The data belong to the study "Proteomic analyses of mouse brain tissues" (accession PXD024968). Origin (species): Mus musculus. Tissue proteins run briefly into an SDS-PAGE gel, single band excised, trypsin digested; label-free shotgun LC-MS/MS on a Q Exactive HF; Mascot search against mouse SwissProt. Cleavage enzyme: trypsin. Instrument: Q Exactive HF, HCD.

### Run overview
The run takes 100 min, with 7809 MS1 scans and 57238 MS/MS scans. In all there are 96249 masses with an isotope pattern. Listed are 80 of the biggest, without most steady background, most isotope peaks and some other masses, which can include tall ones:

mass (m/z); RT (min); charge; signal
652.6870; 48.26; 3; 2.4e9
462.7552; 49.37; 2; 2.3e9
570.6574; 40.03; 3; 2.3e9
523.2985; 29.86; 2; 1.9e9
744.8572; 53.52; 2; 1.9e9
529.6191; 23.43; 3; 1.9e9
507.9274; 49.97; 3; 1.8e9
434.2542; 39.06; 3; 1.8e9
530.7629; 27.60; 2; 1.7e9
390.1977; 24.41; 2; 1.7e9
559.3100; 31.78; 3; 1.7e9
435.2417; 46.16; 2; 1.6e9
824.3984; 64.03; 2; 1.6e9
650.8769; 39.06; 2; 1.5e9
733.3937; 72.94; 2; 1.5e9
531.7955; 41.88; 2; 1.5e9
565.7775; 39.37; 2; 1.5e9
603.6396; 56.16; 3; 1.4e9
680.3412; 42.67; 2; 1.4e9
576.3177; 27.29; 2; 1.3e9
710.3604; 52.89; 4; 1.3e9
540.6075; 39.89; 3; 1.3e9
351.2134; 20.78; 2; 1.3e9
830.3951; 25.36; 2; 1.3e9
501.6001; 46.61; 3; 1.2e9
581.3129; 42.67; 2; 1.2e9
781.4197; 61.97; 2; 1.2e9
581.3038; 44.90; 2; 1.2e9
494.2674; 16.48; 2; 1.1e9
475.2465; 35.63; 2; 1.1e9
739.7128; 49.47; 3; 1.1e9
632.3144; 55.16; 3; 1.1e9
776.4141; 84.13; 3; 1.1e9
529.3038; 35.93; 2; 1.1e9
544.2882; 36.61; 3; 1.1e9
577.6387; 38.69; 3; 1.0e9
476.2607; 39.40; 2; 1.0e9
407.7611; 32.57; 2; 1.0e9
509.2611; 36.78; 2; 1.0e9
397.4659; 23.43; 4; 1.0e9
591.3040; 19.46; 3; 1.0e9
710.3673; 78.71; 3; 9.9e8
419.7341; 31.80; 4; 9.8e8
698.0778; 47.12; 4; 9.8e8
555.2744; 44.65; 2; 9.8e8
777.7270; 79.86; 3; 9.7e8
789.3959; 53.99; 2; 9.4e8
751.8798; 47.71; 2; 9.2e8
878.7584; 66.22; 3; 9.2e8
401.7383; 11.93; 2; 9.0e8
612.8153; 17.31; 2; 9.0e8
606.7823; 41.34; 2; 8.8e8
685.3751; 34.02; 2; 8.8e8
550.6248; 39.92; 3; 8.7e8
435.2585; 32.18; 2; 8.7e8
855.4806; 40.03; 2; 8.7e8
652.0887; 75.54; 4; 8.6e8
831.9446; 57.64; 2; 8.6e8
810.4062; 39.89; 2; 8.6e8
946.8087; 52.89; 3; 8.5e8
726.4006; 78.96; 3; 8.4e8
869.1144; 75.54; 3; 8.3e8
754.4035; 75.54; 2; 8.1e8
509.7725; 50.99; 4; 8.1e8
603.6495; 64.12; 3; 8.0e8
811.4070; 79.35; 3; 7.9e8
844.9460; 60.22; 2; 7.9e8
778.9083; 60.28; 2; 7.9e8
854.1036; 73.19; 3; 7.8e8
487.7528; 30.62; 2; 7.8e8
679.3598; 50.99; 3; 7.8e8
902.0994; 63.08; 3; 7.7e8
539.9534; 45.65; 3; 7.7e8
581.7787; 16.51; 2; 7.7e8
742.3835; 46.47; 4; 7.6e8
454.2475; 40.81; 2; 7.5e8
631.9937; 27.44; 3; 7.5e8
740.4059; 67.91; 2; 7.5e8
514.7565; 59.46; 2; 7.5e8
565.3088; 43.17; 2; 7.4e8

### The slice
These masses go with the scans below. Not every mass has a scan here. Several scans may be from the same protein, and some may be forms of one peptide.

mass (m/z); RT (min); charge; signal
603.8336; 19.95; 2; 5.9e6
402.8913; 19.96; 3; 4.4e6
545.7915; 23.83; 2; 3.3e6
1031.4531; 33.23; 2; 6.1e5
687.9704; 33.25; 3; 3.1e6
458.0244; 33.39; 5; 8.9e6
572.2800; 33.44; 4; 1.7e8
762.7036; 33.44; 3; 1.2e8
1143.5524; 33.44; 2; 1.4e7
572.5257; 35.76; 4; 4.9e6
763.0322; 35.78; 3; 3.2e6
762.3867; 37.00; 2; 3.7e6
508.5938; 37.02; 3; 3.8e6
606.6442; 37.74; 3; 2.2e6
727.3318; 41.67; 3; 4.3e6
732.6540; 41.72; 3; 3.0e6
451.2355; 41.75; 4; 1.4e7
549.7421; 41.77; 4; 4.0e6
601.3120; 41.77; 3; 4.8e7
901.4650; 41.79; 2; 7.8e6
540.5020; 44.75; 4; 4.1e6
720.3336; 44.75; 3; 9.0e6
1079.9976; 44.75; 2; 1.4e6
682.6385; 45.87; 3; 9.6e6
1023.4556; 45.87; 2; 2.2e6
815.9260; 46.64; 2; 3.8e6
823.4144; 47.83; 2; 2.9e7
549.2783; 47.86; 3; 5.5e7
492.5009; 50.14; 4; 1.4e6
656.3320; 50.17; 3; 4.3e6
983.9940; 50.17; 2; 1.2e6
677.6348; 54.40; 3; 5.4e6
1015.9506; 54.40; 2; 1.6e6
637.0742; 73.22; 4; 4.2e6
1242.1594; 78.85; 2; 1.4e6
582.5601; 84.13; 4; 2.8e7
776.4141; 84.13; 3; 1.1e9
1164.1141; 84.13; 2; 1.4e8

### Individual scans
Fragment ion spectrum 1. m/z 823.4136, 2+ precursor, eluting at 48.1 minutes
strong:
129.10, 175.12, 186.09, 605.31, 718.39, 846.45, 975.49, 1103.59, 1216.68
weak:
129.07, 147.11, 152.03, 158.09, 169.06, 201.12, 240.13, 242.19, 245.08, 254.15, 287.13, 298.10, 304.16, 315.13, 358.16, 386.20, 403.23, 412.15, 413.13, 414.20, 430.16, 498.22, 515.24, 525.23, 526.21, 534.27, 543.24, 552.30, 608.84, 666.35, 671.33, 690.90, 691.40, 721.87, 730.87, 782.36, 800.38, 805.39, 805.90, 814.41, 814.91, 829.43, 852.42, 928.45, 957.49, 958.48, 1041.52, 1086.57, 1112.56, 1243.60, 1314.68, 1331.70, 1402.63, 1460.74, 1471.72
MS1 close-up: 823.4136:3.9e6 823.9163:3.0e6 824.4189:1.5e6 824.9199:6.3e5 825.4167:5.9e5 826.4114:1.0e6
Ranking:
* GQEDLKEQLAMVER | 99%
Annotated peaks:
158.09 → a2
169.06 → b2-NH3
175.12 → y1
186.09 → b2
242.19 → internal LK
245.08 → internal ED
287.13 → a3
298.10 → b3-NH3
304.16 → y2
315.13 → b3
358.16 → internal EDL
386.20 → y3-NH3
403.23 → y3
412.15 → b4-H2O
413.13 → b4-NH3
430.16 → b4
515.24 → a5
525.23 → b5-H2O
526.21 → b5-NH3
534.27 → y4
543.24 → b5
552.30 → y9^2
605.31 → y5
608.84 → y10^2
666.35 → y11^2
671.33 → b6
718.39 → y6
721.87 → y12-H2O^2
730.87 → y12^2
782.36 → b7-H2O
800.38 → b7
814.41 → precursor-H2O^2
814.91 → precursor-NH3^2
829.43 → y7-NH3
846.45 → y7
957.49 → y8-H2O
975.49 → y8
1041.52 → b9
1086.57 → y9-NH3
1103.59 → y9
1112.56 → b10
1216.68 → y10
1243.60 → b11
1314.68 → y11-NH3
1331.70 → y11
1460.74 → y12
1471.72 → b13

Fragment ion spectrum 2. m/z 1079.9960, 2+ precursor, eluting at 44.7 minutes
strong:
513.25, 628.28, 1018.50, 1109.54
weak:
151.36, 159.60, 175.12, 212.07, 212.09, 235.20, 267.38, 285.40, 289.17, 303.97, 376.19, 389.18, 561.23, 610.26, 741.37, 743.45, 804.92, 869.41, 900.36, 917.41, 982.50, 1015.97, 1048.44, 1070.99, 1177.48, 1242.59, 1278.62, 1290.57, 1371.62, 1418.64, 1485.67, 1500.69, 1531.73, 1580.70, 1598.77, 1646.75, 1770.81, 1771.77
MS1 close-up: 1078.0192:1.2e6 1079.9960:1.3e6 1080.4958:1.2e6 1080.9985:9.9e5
Ranking:
* KMEGDLNEMEIQLN(+0.98)HSNR | 99%
Annotated peaks:
175.12 → y1
289.17 → y2
376.19 → y3
389.18 → b3
513.25 → y4
561.23 → b5
610.26 → y5-H2O
628.28 → y5
741.37 → y6
869.41 → y7
900.36 → b8-NH3
917.41 → b8
982.50 → y8
1048.44 → b9
1070.99 → precursor-H2O^2
1177.48 → b10
1242.59 → y10
1290.57 → b11
1371.62 → y11
1418.64 → b12
1485.67 → y12
1531.73 → b13
1598.77 → y13
1646.75 → b14
1770.81 → y15

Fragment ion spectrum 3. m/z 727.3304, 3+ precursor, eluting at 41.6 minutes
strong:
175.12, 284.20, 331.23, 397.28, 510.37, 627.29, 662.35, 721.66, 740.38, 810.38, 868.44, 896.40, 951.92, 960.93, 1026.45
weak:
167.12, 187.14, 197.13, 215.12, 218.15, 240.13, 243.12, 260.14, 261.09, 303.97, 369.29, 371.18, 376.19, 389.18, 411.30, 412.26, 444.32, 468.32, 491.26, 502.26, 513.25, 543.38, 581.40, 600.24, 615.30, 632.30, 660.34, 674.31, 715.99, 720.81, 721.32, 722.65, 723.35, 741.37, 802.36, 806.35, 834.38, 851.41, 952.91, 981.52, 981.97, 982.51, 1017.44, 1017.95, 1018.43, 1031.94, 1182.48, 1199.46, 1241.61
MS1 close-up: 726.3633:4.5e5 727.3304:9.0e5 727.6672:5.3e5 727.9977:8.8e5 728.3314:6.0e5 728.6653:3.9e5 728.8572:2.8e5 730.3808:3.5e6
Relative to scan 2, the neutral mass is about 20.99 Da heavier. The peaks in common include scan 2's b3, y1, y3 and y4.
Ranking:
* KMEGDLNEMEIQLNHSNR and a sodium ion in place of a proton (+21.982 Da), position not fixed by the fragments | 90%
Annotated peaks:
175.12 → y1
243.12 → b2-NH3
260.14 → b2
261.09 → internal ME
371.18 → b3-H2O
376.19 → y3
389.18 → b3
491.26 → y8^2
513.25 → y4
600.24 → b10^2
627.29 → y5
632.30 → y10^2
674.31 → b6
720.81 → b12^2
721.32 → precursor-H2O^3
721.66 → precursor-NH3^3
723.35 → y6-NH3
740.38 → y6
810.38 → y13^2
834.38 → b14^2
851.41 → y7-NH3
868.44 → y7
896.40 → y15^2
951.92 → y16-H2O^2
960.93 → y16^2
981.52 → y8
1017.44 → y17-H2O^2
1017.95 → y17-NH3^2
1026.45 → y17^2
1199.46 → b10

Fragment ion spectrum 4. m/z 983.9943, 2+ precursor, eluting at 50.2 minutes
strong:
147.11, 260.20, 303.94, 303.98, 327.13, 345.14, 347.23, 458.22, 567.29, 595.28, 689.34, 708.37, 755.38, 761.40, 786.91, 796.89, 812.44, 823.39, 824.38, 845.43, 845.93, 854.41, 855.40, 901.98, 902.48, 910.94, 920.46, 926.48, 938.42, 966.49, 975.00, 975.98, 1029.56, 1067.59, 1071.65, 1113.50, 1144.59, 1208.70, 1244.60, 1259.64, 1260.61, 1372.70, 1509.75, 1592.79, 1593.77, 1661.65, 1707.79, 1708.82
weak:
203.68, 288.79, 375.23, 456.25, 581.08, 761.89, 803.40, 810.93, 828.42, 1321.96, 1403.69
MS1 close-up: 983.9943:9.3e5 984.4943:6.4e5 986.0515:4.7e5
Ranking:
* DTQLHLDDALRGQEDLK | 99%
Annotated peaks:
147.11 → y1
260.20 → y2
327.13 → b3-H2O
345.14 → b3
375.23 → y3
458.22 → b4
567.29 → a5
595.28 → b5
689.34 → y6
708.37 → b6
755.38 → y13^2
796.89 → b14^2
823.39 → b7
828.42 → y7-NH3
845.43 → y7
854.41 → b15^2
910.94 → b16^2
926.48 → y16^2
938.42 → b8
975.00 → precursor-H2O^2
1029.56 → y9
1144.59 → y10
1259.64 → y11
1260.61 → b11-H2O
1372.70 → y12
1509.75 → y13
1707.79 → b15

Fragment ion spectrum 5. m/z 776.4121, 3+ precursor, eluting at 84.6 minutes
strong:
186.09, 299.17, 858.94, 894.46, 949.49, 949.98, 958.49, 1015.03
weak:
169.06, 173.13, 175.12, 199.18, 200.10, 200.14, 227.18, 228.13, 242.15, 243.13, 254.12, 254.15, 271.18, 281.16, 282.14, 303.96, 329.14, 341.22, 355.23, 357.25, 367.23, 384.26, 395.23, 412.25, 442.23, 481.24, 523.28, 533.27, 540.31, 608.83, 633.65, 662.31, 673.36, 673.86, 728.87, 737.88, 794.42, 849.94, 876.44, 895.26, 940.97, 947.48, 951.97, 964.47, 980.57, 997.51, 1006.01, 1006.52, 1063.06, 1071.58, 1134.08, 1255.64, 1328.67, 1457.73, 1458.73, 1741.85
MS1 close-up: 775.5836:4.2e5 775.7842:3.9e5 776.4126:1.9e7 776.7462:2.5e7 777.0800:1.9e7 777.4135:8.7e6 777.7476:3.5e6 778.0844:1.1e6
Ranking:
* ANLLQAEIEELRATLEQTER | 99%
Annotated peaks:
169.06 → b2-NH3
175.12 → y1
186.09 → b2
199.18 → internal LL-CO
200.10 → internal QA
200.14 → internal NL-CO
227.18 → internal LL
228.13 → internal NL
242.15 → internal LQ
243.13 → internal EI
271.18 → a3
281.16 → b3-H2O
282.14 → b3-NH3
299.17 → b3
329.14 → internal QAE
341.22 → internal NLL
355.23 → internal LLQ
384.26 → a4
395.23 → b4-NH3
412.25 → b4
442.23 → internal LQAE
523.28 → b5-NH3
533.27 → y4
540.31 → b5
608.83 → y10^2
662.31 → y5
673.36 → y11^2
673.86 → y11^2 iso1
728.87 → y12-H2O^2
737.88 → y12^2
794.42 → y13^2
849.94 → y14-H2O^2
858.94 → y14^2
876.44 → y7
894.46 → y15^2
947.48 → y8
949.49 → y16-H2O^2
949.98 → y16-NH3^2
958.49 → y16^2
1006.52 → y17-NH3^2
1015.03 → y17^2
1063.06 → y18-NH3^2
1071.58 → y18^2
1328.67 → y11-NH3
1457.73 → y12-NH3
1458.73 → y12-NH3 iso1

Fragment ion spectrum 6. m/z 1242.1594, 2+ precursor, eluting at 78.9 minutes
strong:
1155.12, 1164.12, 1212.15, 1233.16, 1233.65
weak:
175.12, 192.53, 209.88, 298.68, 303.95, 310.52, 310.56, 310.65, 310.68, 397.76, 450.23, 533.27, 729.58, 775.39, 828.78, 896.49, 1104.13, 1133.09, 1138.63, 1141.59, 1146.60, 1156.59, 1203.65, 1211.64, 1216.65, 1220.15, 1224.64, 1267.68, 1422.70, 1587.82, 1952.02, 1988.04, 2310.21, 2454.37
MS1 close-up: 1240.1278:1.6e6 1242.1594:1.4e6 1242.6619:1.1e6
Ranking:
* RANLLQAEIEELRATLEQTER | 90%
Annotated peaks:
175.12 → y1
533.27 → y4
775.39 → y6
896.49 → b8
1138.63 → b10
1146.60 → b20-NH3^2
1155.12 → b20^2
1164.12 → y20^2
1216.65 → y10
1233.16 → precursor-H2O^2
1233.65 → precursor-NH3^2
1267.68 → b11
1587.82 → y13
2310.21 → y20-NH3

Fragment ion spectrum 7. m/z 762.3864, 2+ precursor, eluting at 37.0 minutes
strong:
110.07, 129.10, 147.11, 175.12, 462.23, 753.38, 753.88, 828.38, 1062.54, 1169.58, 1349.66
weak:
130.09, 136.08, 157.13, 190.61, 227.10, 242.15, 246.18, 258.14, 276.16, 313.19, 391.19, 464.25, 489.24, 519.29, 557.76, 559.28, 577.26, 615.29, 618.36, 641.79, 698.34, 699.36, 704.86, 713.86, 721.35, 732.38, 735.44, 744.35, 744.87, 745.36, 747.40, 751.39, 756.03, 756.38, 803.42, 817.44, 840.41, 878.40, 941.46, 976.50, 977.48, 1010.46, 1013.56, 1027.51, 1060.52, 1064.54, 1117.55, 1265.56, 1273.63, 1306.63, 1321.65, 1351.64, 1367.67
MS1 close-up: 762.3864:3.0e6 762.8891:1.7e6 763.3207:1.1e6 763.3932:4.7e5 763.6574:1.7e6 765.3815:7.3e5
Ranking:
* KIAEQELLDASER plus a sodium ion in place of a proton (+21.982 Da), site not determined | 90%
Annotated peaks:
175.12 → y1
391.19 → y3
462.23 → y4
464.25 → b4
577.26 → y5
641.79 → y11^2
698.34 → y12^2
721.35 → b6
753.38 → precursor-H2O^2
753.88 → precursor-NH3^2
803.42 → y7
1060.52 → y9
1062.54 → b9
1265.56 → y11-NH3
1321.65 → a12
1349.66 → b12

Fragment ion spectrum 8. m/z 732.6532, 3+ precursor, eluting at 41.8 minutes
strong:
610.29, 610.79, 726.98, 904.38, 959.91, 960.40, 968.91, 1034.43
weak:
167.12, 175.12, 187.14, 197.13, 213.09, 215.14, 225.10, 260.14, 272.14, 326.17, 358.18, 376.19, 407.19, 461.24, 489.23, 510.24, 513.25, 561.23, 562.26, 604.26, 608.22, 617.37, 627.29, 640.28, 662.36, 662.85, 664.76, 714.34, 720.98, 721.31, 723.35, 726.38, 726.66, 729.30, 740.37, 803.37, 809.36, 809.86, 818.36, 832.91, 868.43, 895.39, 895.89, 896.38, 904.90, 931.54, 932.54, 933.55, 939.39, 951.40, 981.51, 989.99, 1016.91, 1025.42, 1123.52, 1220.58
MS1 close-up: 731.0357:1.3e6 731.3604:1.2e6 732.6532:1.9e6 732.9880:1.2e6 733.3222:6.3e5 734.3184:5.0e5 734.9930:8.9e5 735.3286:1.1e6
Relative to scan 3, the neutral mass is about 15.97 Da heavier. Shared peaks include scan 3's b2, y1, y3, y4, y5, y6, y7 and y8. Shifted by that mass, divided by the ion's charge: that scan's b10^2 to 608.22, y10^2 to 640.28, y13^2 to 818.36, y15^2 to 904.38, y16^2 to 968.91.
Ranking:
* KMEGDLNEMEIQLNHSNR and a calcium ion in place of two protons (+37.947 Da), position not fixed by the fragments | 90%
Annotated peaks:
175.12 → y1
260.14 → b2
272.14 → y2-NH3
358.18 → y3-H2O
376.19 → y3
513.25 → y4
561.23 → b5
608.22 → b10^2
627.29 → y5
640.28 → y10^2
664.76 → b11^2
723.35 → y6-NH3
726.66 → precursor-H2O^3
726.98 → precursor-NH3^3
740.37 → y6
809.36 → y13-H2O^2
809.86 → y13-NH3^2
818.36 → y13^2
868.43 → y7
895.39 → y15-H2O^2
895.89 → y15-H2O^2 iso1
904.38 → y15^2
959.91 → y16-H2O^2
960.40 → y16-NH3^2
968.91 → y16^2
981.51 → y8
1025.42 → y17-H2O^2
1034.43 → y17^2

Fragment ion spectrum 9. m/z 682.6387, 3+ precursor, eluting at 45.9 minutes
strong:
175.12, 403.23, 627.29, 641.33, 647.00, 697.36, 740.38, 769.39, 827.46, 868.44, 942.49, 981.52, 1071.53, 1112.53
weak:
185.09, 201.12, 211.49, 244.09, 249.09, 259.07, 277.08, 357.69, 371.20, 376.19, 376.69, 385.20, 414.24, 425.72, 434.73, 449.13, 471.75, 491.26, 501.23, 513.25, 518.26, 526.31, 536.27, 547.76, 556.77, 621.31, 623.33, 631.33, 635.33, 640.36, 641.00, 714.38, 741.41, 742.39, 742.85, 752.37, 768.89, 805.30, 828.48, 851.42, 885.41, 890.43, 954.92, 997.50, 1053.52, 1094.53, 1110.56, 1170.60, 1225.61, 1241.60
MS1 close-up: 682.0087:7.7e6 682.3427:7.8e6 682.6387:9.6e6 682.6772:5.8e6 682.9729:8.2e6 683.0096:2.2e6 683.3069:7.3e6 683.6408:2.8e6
Against scan 2, the neutral mass is about 113.08 Da lighter. Recurring here: that scan's y1, y3 and y4.
Ranking:
* M(+15.99)EGDLNEMEIQLNHSNR | 99%
Annotated peaks:
175.12 → y1
249.09 → a2
259.07 → b2-H2O
277.08 → b2
376.19 → y3
449.13 → b4
491.26 → y8^2
513.25 → y4
621.31 → y10^2
627.29 → y5
740.38 → y6
742.85 → y12^2
805.30 → b7
868.44 → y7
885.41 → y15^2
981.52 → y8
1110.56 → y9
1241.60 → y10

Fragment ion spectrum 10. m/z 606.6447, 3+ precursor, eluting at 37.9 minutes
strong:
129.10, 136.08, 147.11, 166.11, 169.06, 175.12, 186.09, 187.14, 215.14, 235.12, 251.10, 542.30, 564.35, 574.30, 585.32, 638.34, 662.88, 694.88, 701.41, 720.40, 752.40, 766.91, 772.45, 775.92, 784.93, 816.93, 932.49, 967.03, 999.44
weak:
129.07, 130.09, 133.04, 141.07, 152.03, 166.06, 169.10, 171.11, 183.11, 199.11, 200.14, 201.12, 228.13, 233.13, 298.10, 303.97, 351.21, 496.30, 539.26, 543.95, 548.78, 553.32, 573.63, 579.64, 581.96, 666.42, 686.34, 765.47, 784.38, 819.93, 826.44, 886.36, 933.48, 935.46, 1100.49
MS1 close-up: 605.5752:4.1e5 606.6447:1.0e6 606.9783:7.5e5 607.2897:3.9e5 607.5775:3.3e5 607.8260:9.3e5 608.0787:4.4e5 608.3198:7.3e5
Against scan 1, this peptide measures about 172.10 Da heavier. Shared peaks include that scan's b2 and y1. Moved by the same mass, divided by the ion's charge: that scan's y9^2 to 638.34 (y10^2 here), y10^2 to 694.88 (y11^2 here), y11^2 to 752.40 (y12^2 here), y12^2 to 816.93 (y13^2 here).
Ranking:
* GQEDLKEQLAM(+15.99)VERR | 99%
Annotated peaks:
166.11 → y2^2
169.06 → b2-NH3
175.12 → y1
186.09 → b2
298.10 → b3-NH3
542.30 → y9-CH4SO^2
574.30 → y9^2
638.34 → y10^2
694.88 → y11^2
720.40 → y12-CH4SO^2
752.40 → y12^2
784.93 → y13-CH4SO^2
816.93 → y13^2

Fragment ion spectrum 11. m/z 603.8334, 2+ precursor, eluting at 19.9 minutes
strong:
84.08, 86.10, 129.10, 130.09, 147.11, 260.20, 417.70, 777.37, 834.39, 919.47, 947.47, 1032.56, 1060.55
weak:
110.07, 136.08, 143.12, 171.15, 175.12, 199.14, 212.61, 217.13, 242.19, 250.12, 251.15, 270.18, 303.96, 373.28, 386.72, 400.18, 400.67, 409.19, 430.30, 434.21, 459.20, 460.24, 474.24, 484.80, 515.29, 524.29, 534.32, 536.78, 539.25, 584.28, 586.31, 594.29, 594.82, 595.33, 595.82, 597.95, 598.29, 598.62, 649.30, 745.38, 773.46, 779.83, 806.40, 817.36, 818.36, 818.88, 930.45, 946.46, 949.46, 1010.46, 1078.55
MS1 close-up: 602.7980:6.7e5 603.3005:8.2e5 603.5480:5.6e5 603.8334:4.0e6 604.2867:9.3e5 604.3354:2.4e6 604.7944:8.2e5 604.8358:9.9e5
Ranking:
* NYRNTQGILK | 99%
Annotated peaks:
84.08 → K-NH3 immonium
86.10 → L/I immonium
129.10 → y1-H2O
130.09 → y1-NH3
136.08 → Y immonium
147.11 → y1
242.19 → y2-H2O
250.12 → a2
260.20 → y2
373.28 → y3
409.19 → b7-NH3^2
417.70 → b7^2
430.30 → y4
434.21 → b3
474.24 → b8^2
594.82 → precursor-H2O^2
595.33 → precursor-NH3^2
649.30 → b5
773.46 → y7
777.37 → b6
806.40 → a7
817.36 → b7-NH3
834.39 → b7
919.47 → a8
930.45 → b8-NH3
947.47 → b8
1032.56 → a9
1060.55 → b9

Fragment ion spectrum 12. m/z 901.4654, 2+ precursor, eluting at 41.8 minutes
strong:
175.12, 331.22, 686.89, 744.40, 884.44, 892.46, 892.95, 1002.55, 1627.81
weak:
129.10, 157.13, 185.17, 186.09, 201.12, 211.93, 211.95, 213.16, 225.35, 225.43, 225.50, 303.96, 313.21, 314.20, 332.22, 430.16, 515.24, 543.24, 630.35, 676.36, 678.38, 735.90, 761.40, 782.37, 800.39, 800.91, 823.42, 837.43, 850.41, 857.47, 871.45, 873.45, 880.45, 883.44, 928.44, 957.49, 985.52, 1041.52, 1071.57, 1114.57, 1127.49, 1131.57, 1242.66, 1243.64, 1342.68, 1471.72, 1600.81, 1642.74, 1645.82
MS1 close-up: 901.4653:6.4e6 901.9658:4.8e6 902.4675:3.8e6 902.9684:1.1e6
Against scan 10, the neutral mass is about 16.00 Da lighter. The peaks in common include scan 10's b2 and y1. Shifted by that mass, divided by the ion's charge: that scan's y10^2 to 630.35, y11^2 to 686.89, y12^2 to 744.40.
Ranking:
* GQEDLKEQLAMVERR | 99%
Annotated peaks:
175.12 → y1
186.09 → b2
313.21 → y2-H2O
314.20 → y2-NH3
331.22 → y2
430.16 → b4
515.24 → a5
543.24 → b5
630.35 → y10^2
678.38 → y11-NH3^2
686.89 → y11^2
735.90 → y12-NH3^2
744.40 → y12^2
761.40 → y6
782.37 → b7-H2O
800.39 → b7
857.47 → y7-NH3
892.46 → precursor-H2O^2
892.95 → precursor-NH3^2
928.44 → b8
985.52 → y8-NH3
1002.55 → y8
1041.52 → b9
1114.57 → y9-NH3
1131.57 → y9
1242.66 → y10-NH3
1342.68 → b12
1471.72 → b13
1627.81 → b14

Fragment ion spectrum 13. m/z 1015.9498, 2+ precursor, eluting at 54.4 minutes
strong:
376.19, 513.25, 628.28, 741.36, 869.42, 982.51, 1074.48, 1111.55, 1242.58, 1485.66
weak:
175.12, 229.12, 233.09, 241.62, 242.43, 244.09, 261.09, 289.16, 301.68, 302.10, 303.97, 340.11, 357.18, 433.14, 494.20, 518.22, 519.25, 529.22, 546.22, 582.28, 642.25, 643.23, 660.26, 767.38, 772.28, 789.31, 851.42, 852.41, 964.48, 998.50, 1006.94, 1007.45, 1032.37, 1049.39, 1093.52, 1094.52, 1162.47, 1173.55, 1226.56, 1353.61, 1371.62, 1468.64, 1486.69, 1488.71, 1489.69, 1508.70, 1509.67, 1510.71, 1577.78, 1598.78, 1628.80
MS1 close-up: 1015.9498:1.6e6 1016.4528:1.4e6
Against scan 2, this peptide measures about 128.09 Da lighter. Recurring here: scan 2's y5, y6, y7, y8, y10, y11, y12 and y13. Shifted by that mass: scan 2's b3 to 261.09 (b2 here), b5 to 433.14 (b4 here), b8 to 789.31 (b7 here), b10 to 1049.39 (b9 here), b11 to 1162.47 (b10 here).
Ranking:
* MEGDLNEMEIQLN(+0.98)HSNR | 99%
Annotated peaks:
175.12 → y1
229.12 → internal DL
233.09 → a2
244.09 → internal NE
261.09 → b2
289.16 → y2
302.10 → internal EGD
357.18 → internal LNE
376.19 → y3
433.14 → b4
513.25 → y4
518.22 → a5
546.22 → b5
628.28 → y5
642.25 → b6-H2O
643.23 → b6-NH3
660.26 → b6
741.36 → y6
772.28 → b7-NH3
789.31 → b7
851.42 → y7-H2O
852.41 → y7-NH3
869.42 → y7
964.48 → y8-H2O
982.51 → y8
1006.94 → precursor-H2O^2
1007.45 → precursor-NH3^2
1032.37 → b9-NH3
1049.39 → b9
1093.52 → y9-H2O
1094.52 → y9-NH3
1111.55 → y9
1162.47 → b10
1242.58 → y10
1353.61 → y11-H2O
1371.62 → y11
1468.64 → y12-NH3
1485.66 → y12
1598.78 → y13

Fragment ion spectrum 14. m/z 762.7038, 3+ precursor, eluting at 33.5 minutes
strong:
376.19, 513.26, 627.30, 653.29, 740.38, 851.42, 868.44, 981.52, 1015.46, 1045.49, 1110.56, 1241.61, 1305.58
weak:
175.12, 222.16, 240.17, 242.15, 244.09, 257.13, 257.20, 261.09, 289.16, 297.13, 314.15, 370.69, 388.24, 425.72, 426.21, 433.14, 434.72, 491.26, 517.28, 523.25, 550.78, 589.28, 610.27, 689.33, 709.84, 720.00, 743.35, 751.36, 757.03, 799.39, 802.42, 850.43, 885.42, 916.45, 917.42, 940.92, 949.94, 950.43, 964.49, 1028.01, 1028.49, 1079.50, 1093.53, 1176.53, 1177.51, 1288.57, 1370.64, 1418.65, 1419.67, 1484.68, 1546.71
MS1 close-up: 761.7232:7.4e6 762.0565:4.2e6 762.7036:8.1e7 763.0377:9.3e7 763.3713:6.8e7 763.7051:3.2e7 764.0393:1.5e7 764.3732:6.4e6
Compared with scan 8, this peptide measures about 90.15 Da heavier. Recurring here: scan 8's y1, y3, y4, y5, y6, y7 and y8. Moved by the same mass, divided by the ion's charge: scan 8's b10^2 to 653.29 (b11^2 here), b11^2 to 709.84 (b12^2 here), y17^2 to 1079.50 (y18^2 here).
Ranking:
* KKMEGDLNEMEIQLNHSNR | 99%
Annotated peaks:
175.12 → y1
240.17 → b2-NH3
242.15 → internal IQ
244.09 → internal NE
257.13 → y4^2
257.20 → b2
261.09 → internal ME
289.16 → y2
314.15 → y5^2
370.69 → y6^2
376.19 → y3
388.24 → b3
425.72 → y7-H2O^2
426.21 → y7-NH3^2
433.14 → internal MEGD
434.72 → y7^2
491.26 → y8^2
513.26 → y4
517.28 → b4
523.25 → b9^2
610.27 → y5-NH3
627.30 → y5
653.29 → b11^2
689.33 → b6
709.84 → b12^2
720.00 → y18^3
740.38 → y6
757.03 → precursor-NH3^3
799.39 → y13^2
802.42 → b7
850.43 → y7-H2O
851.42 → y7-NH3
868.44 → y7
885.42 → y15^2
916.45 → b8
940.92 → y16-H2O^2
949.94 → y16^2
964.49 → y8-NH3
981.52 → y8
1015.46 → y17^2
1045.49 → b9
1079.50 → y18^2
1093.53 → y9-NH3
1110.56 → y9
1176.53 → b10
1241.61 → y10
1288.57 → b11-NH3
1305.58 → b11
1370.64 → y11
1418.65 → b12
1484.68 → y12
1546.71 → b13

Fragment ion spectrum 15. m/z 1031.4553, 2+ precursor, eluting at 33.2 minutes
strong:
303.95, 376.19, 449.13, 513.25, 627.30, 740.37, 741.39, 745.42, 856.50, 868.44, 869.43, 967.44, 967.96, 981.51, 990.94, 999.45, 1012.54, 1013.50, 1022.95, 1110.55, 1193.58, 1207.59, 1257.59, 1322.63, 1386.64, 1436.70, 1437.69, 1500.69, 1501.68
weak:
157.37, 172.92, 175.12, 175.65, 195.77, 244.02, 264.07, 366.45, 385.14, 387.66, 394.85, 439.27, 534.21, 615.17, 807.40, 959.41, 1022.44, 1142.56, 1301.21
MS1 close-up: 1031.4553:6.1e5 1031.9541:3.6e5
Against scan 9, this peptide measures about 16.00 Da heavier. Shared peaks include scan 9's y1, y3, y4, y5, y6, y7, y8 and y9. Moved by the same mass: scan 9's y10 to 1257.59.
Ranking:
* M(+15.99)EGDLNEM(+15.99)EIQLNHSNR | 99%
Annotated peaks:
175.12 → y1
376.19 → y3
449.13 → b4
513.25 → y4
627.30 → y5
740.37 → y6
807.40 → y13^2
868.44 → y7
981.51 → y8
999.45 → precursor-CH4SO^2
1022.44 → precursor-H2O^2
1022.95 → precursor-NH3^2
1110.55 → y9
1257.59 → y10
1322.63 → y11-CH4SO
1386.64 → y11
1500.69 → y12
1501.68 → y12 iso1

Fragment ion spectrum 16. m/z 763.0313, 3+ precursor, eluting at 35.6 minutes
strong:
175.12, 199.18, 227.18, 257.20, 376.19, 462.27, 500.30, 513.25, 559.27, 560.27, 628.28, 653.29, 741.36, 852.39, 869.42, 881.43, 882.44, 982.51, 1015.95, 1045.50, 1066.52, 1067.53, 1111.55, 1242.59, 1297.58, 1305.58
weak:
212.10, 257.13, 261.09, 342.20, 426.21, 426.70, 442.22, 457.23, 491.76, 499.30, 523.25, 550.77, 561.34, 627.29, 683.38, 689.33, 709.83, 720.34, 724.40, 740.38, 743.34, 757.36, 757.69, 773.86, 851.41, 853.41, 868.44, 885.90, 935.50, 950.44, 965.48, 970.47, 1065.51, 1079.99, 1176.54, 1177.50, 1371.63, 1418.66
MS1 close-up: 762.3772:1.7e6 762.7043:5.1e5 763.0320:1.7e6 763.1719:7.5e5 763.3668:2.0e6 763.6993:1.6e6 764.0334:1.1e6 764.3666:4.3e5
Compared with scan 14, the neutral mass is about 0.98 Da heavier. Shared peaks include scan 14's b11, b11^2, b12, b12^2, y1, y3, y4 and y4^2. Moved by the same mass, divided by the ion's charge: that scan's y5 to 628.28, y6 to 741.36, y7 to 869.42, y8 to 982.51, y8^2 to 491.76.
Ranking:
* KKMEGDLNEMEIQLN(+0.98)HSNR | 98%
Annotated peaks:
175.12 → y1
257.13 → y4^2
257.20 → b2
261.09 → internal ME
376.19 → y3
426.21 → y7-H2O^2
426.70 → y7-NH3^2
491.76 → y8^2
513.25 → y4
523.25 → b9^2
628.28 → y5
653.29 → b11^2
689.33 → b6
709.83 → b12^2
741.36 → y6
743.34 → y12^2
757.36 → precursor-NH3^3
773.86 → b13^2
851.41 → y7-H2O
852.39 → y7-NH3
869.42 → y7
885.90 → y15^2
950.44 → y16^2
965.48 → y8-NH3
982.51 → y8
1015.95 → y17^2
1045.50 → b9
1079.99 → y18^2
1111.55 → y9
1176.54 → b10
1242.59 → y10
1305.58 → b11
1371.63 → y11
1418.66 → b12

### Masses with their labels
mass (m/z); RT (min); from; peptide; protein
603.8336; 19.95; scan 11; NYRNTQGILK; Myh1 (or a close relative)
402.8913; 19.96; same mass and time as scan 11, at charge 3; NYRNTQGILK; Myh1 (or a close relative)
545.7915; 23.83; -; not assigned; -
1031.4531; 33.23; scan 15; M(+15.99)EGDLNEM(+15.99)EIQLNHSNR; Myh1 (or a close relative)
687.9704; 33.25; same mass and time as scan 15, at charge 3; M(+15.99)EGDLNEM(+15.99)EIQLNHSNR; Myh1 (or a close relative)
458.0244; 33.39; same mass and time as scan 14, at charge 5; KKMEGDLNEMEIQLNHSNR; Myh1 (or a close relative)
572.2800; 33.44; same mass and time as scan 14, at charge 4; KKMEGDLNEMEIQLNHSNR; Myh1 (or a close relative)
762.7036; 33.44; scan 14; KKMEGDLNEMEIQLNHSNR; Myh1 (or a close relative)
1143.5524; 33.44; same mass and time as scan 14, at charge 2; KKMEGDLNEMEIQLNHSNR; Myh1 (or a close relative)
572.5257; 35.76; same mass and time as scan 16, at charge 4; KKMEGDLNEMEIQLN(+0.98)HSNR; Myh1 (or a close relative)
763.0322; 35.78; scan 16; KKMEGDLNEMEIQLN(+0.98)HSNR; Myh1 (or a close relative)
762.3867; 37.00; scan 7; KIAEQELLDASER and a sodium ion in place of a proton (+21.982 Da), position not fixed by the fragments; Myh1 (or a close relative)
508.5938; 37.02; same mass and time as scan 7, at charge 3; KIAEQELLDASER and a sodium ion in place of a proton (+21.982 Da), position not fixed by the fragments; Myh1 (or a close relative)
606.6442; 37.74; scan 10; GQEDLKEQLAM(+15.99)VERR; Myh1 (or a close relative)
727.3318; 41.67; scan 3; KMEGDLNEMEIQLNHSNR with a sodium ion in place of a proton (+21.982 Da); the site is not settled; Myh1 (or a close relative)
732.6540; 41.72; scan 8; KMEGDLNEMEIQLNHSNR with a calcium ion in place of two protons (+37.947 Da) (unlocalised); Myh1 (or a close relative)
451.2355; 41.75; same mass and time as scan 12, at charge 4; GQEDLKEQLAMVERR; Myh1 (or a close relative)
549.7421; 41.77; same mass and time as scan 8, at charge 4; KMEGDLNEMEIQLNHSNR with a calcium ion in place of two protons (+37.947 Da); the site is not settled; Myh1 (or a close relative)
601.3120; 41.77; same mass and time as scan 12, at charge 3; GQEDLKEQLAMVERR; Myh1 (or a close relative)
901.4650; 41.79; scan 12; GQEDLKEQLAMVERR; Myh1 (or a close relative)
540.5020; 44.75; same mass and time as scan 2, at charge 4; KMEGDLNEMEIQLN(+0.98)HSNR; Myh1 (or a close relative)
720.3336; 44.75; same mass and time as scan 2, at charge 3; KMEGDLNEMEIQLN(+0.98)HSNR; Myh1 (or a close relative)
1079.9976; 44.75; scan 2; KMEGDLNEMEIQLN(+0.98)HSNR; Myh1 (or a close relative)
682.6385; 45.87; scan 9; M(+15.99)EGDLNEMEIQLNHSNR; Myh1 (or a close relative)
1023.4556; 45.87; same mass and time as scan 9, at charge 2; M(+15.99)EGDLNEMEIQLNHSNR; Myh1 (or a close relative)
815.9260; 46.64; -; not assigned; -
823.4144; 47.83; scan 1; GQEDLKEQLAMVER; Myh1 (or a close relative)
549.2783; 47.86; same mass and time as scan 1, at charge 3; GQEDLKEQLAMVER; Myh1 (or a close relative)
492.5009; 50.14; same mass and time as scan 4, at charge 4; DTQLHLDDALRGQEDLK; Myh1 (or a close relative)
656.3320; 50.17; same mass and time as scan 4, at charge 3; DTQLHLDDALRGQEDLK; Myh1 (or a close relative)
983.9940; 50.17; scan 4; DTQLHLDDALRGQEDLK; Myh1 (or a close relative)
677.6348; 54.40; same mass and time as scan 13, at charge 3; MEGDLNEMEIQLN(+0.98)HSNR; Myh1 (or a close relative)
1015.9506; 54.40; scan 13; MEGDLNEMEIQLN(+0.98)HSNR; Myh1 (or a close relative)
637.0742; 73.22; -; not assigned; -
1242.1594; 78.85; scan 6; RANLLQAEIEELRATLEQTER; Myh1 (or a close relative)
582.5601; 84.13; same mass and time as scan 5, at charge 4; ANLLQAEIEELRATLEQTER; Myh1 (or a close relative)
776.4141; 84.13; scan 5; ANLLQAEIEELRATLEQTER; Myh1 (or a close relative)
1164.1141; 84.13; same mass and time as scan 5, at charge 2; ANLLQAEIEELRATLEQTER; Myh1 (or a close relative)

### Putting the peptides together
- Scans 1, 2, 3, 4, 5, 6, 7, 8, 9, 10, 11, 12, 13, 14, 15 and 16: 10 peptides of Myosin-1 (Myh1, Q5SX40). These scans cover residues 1623-1641, 1649-1704 and 1707-1719 of its 1942 residues. Each could also come from a close relative.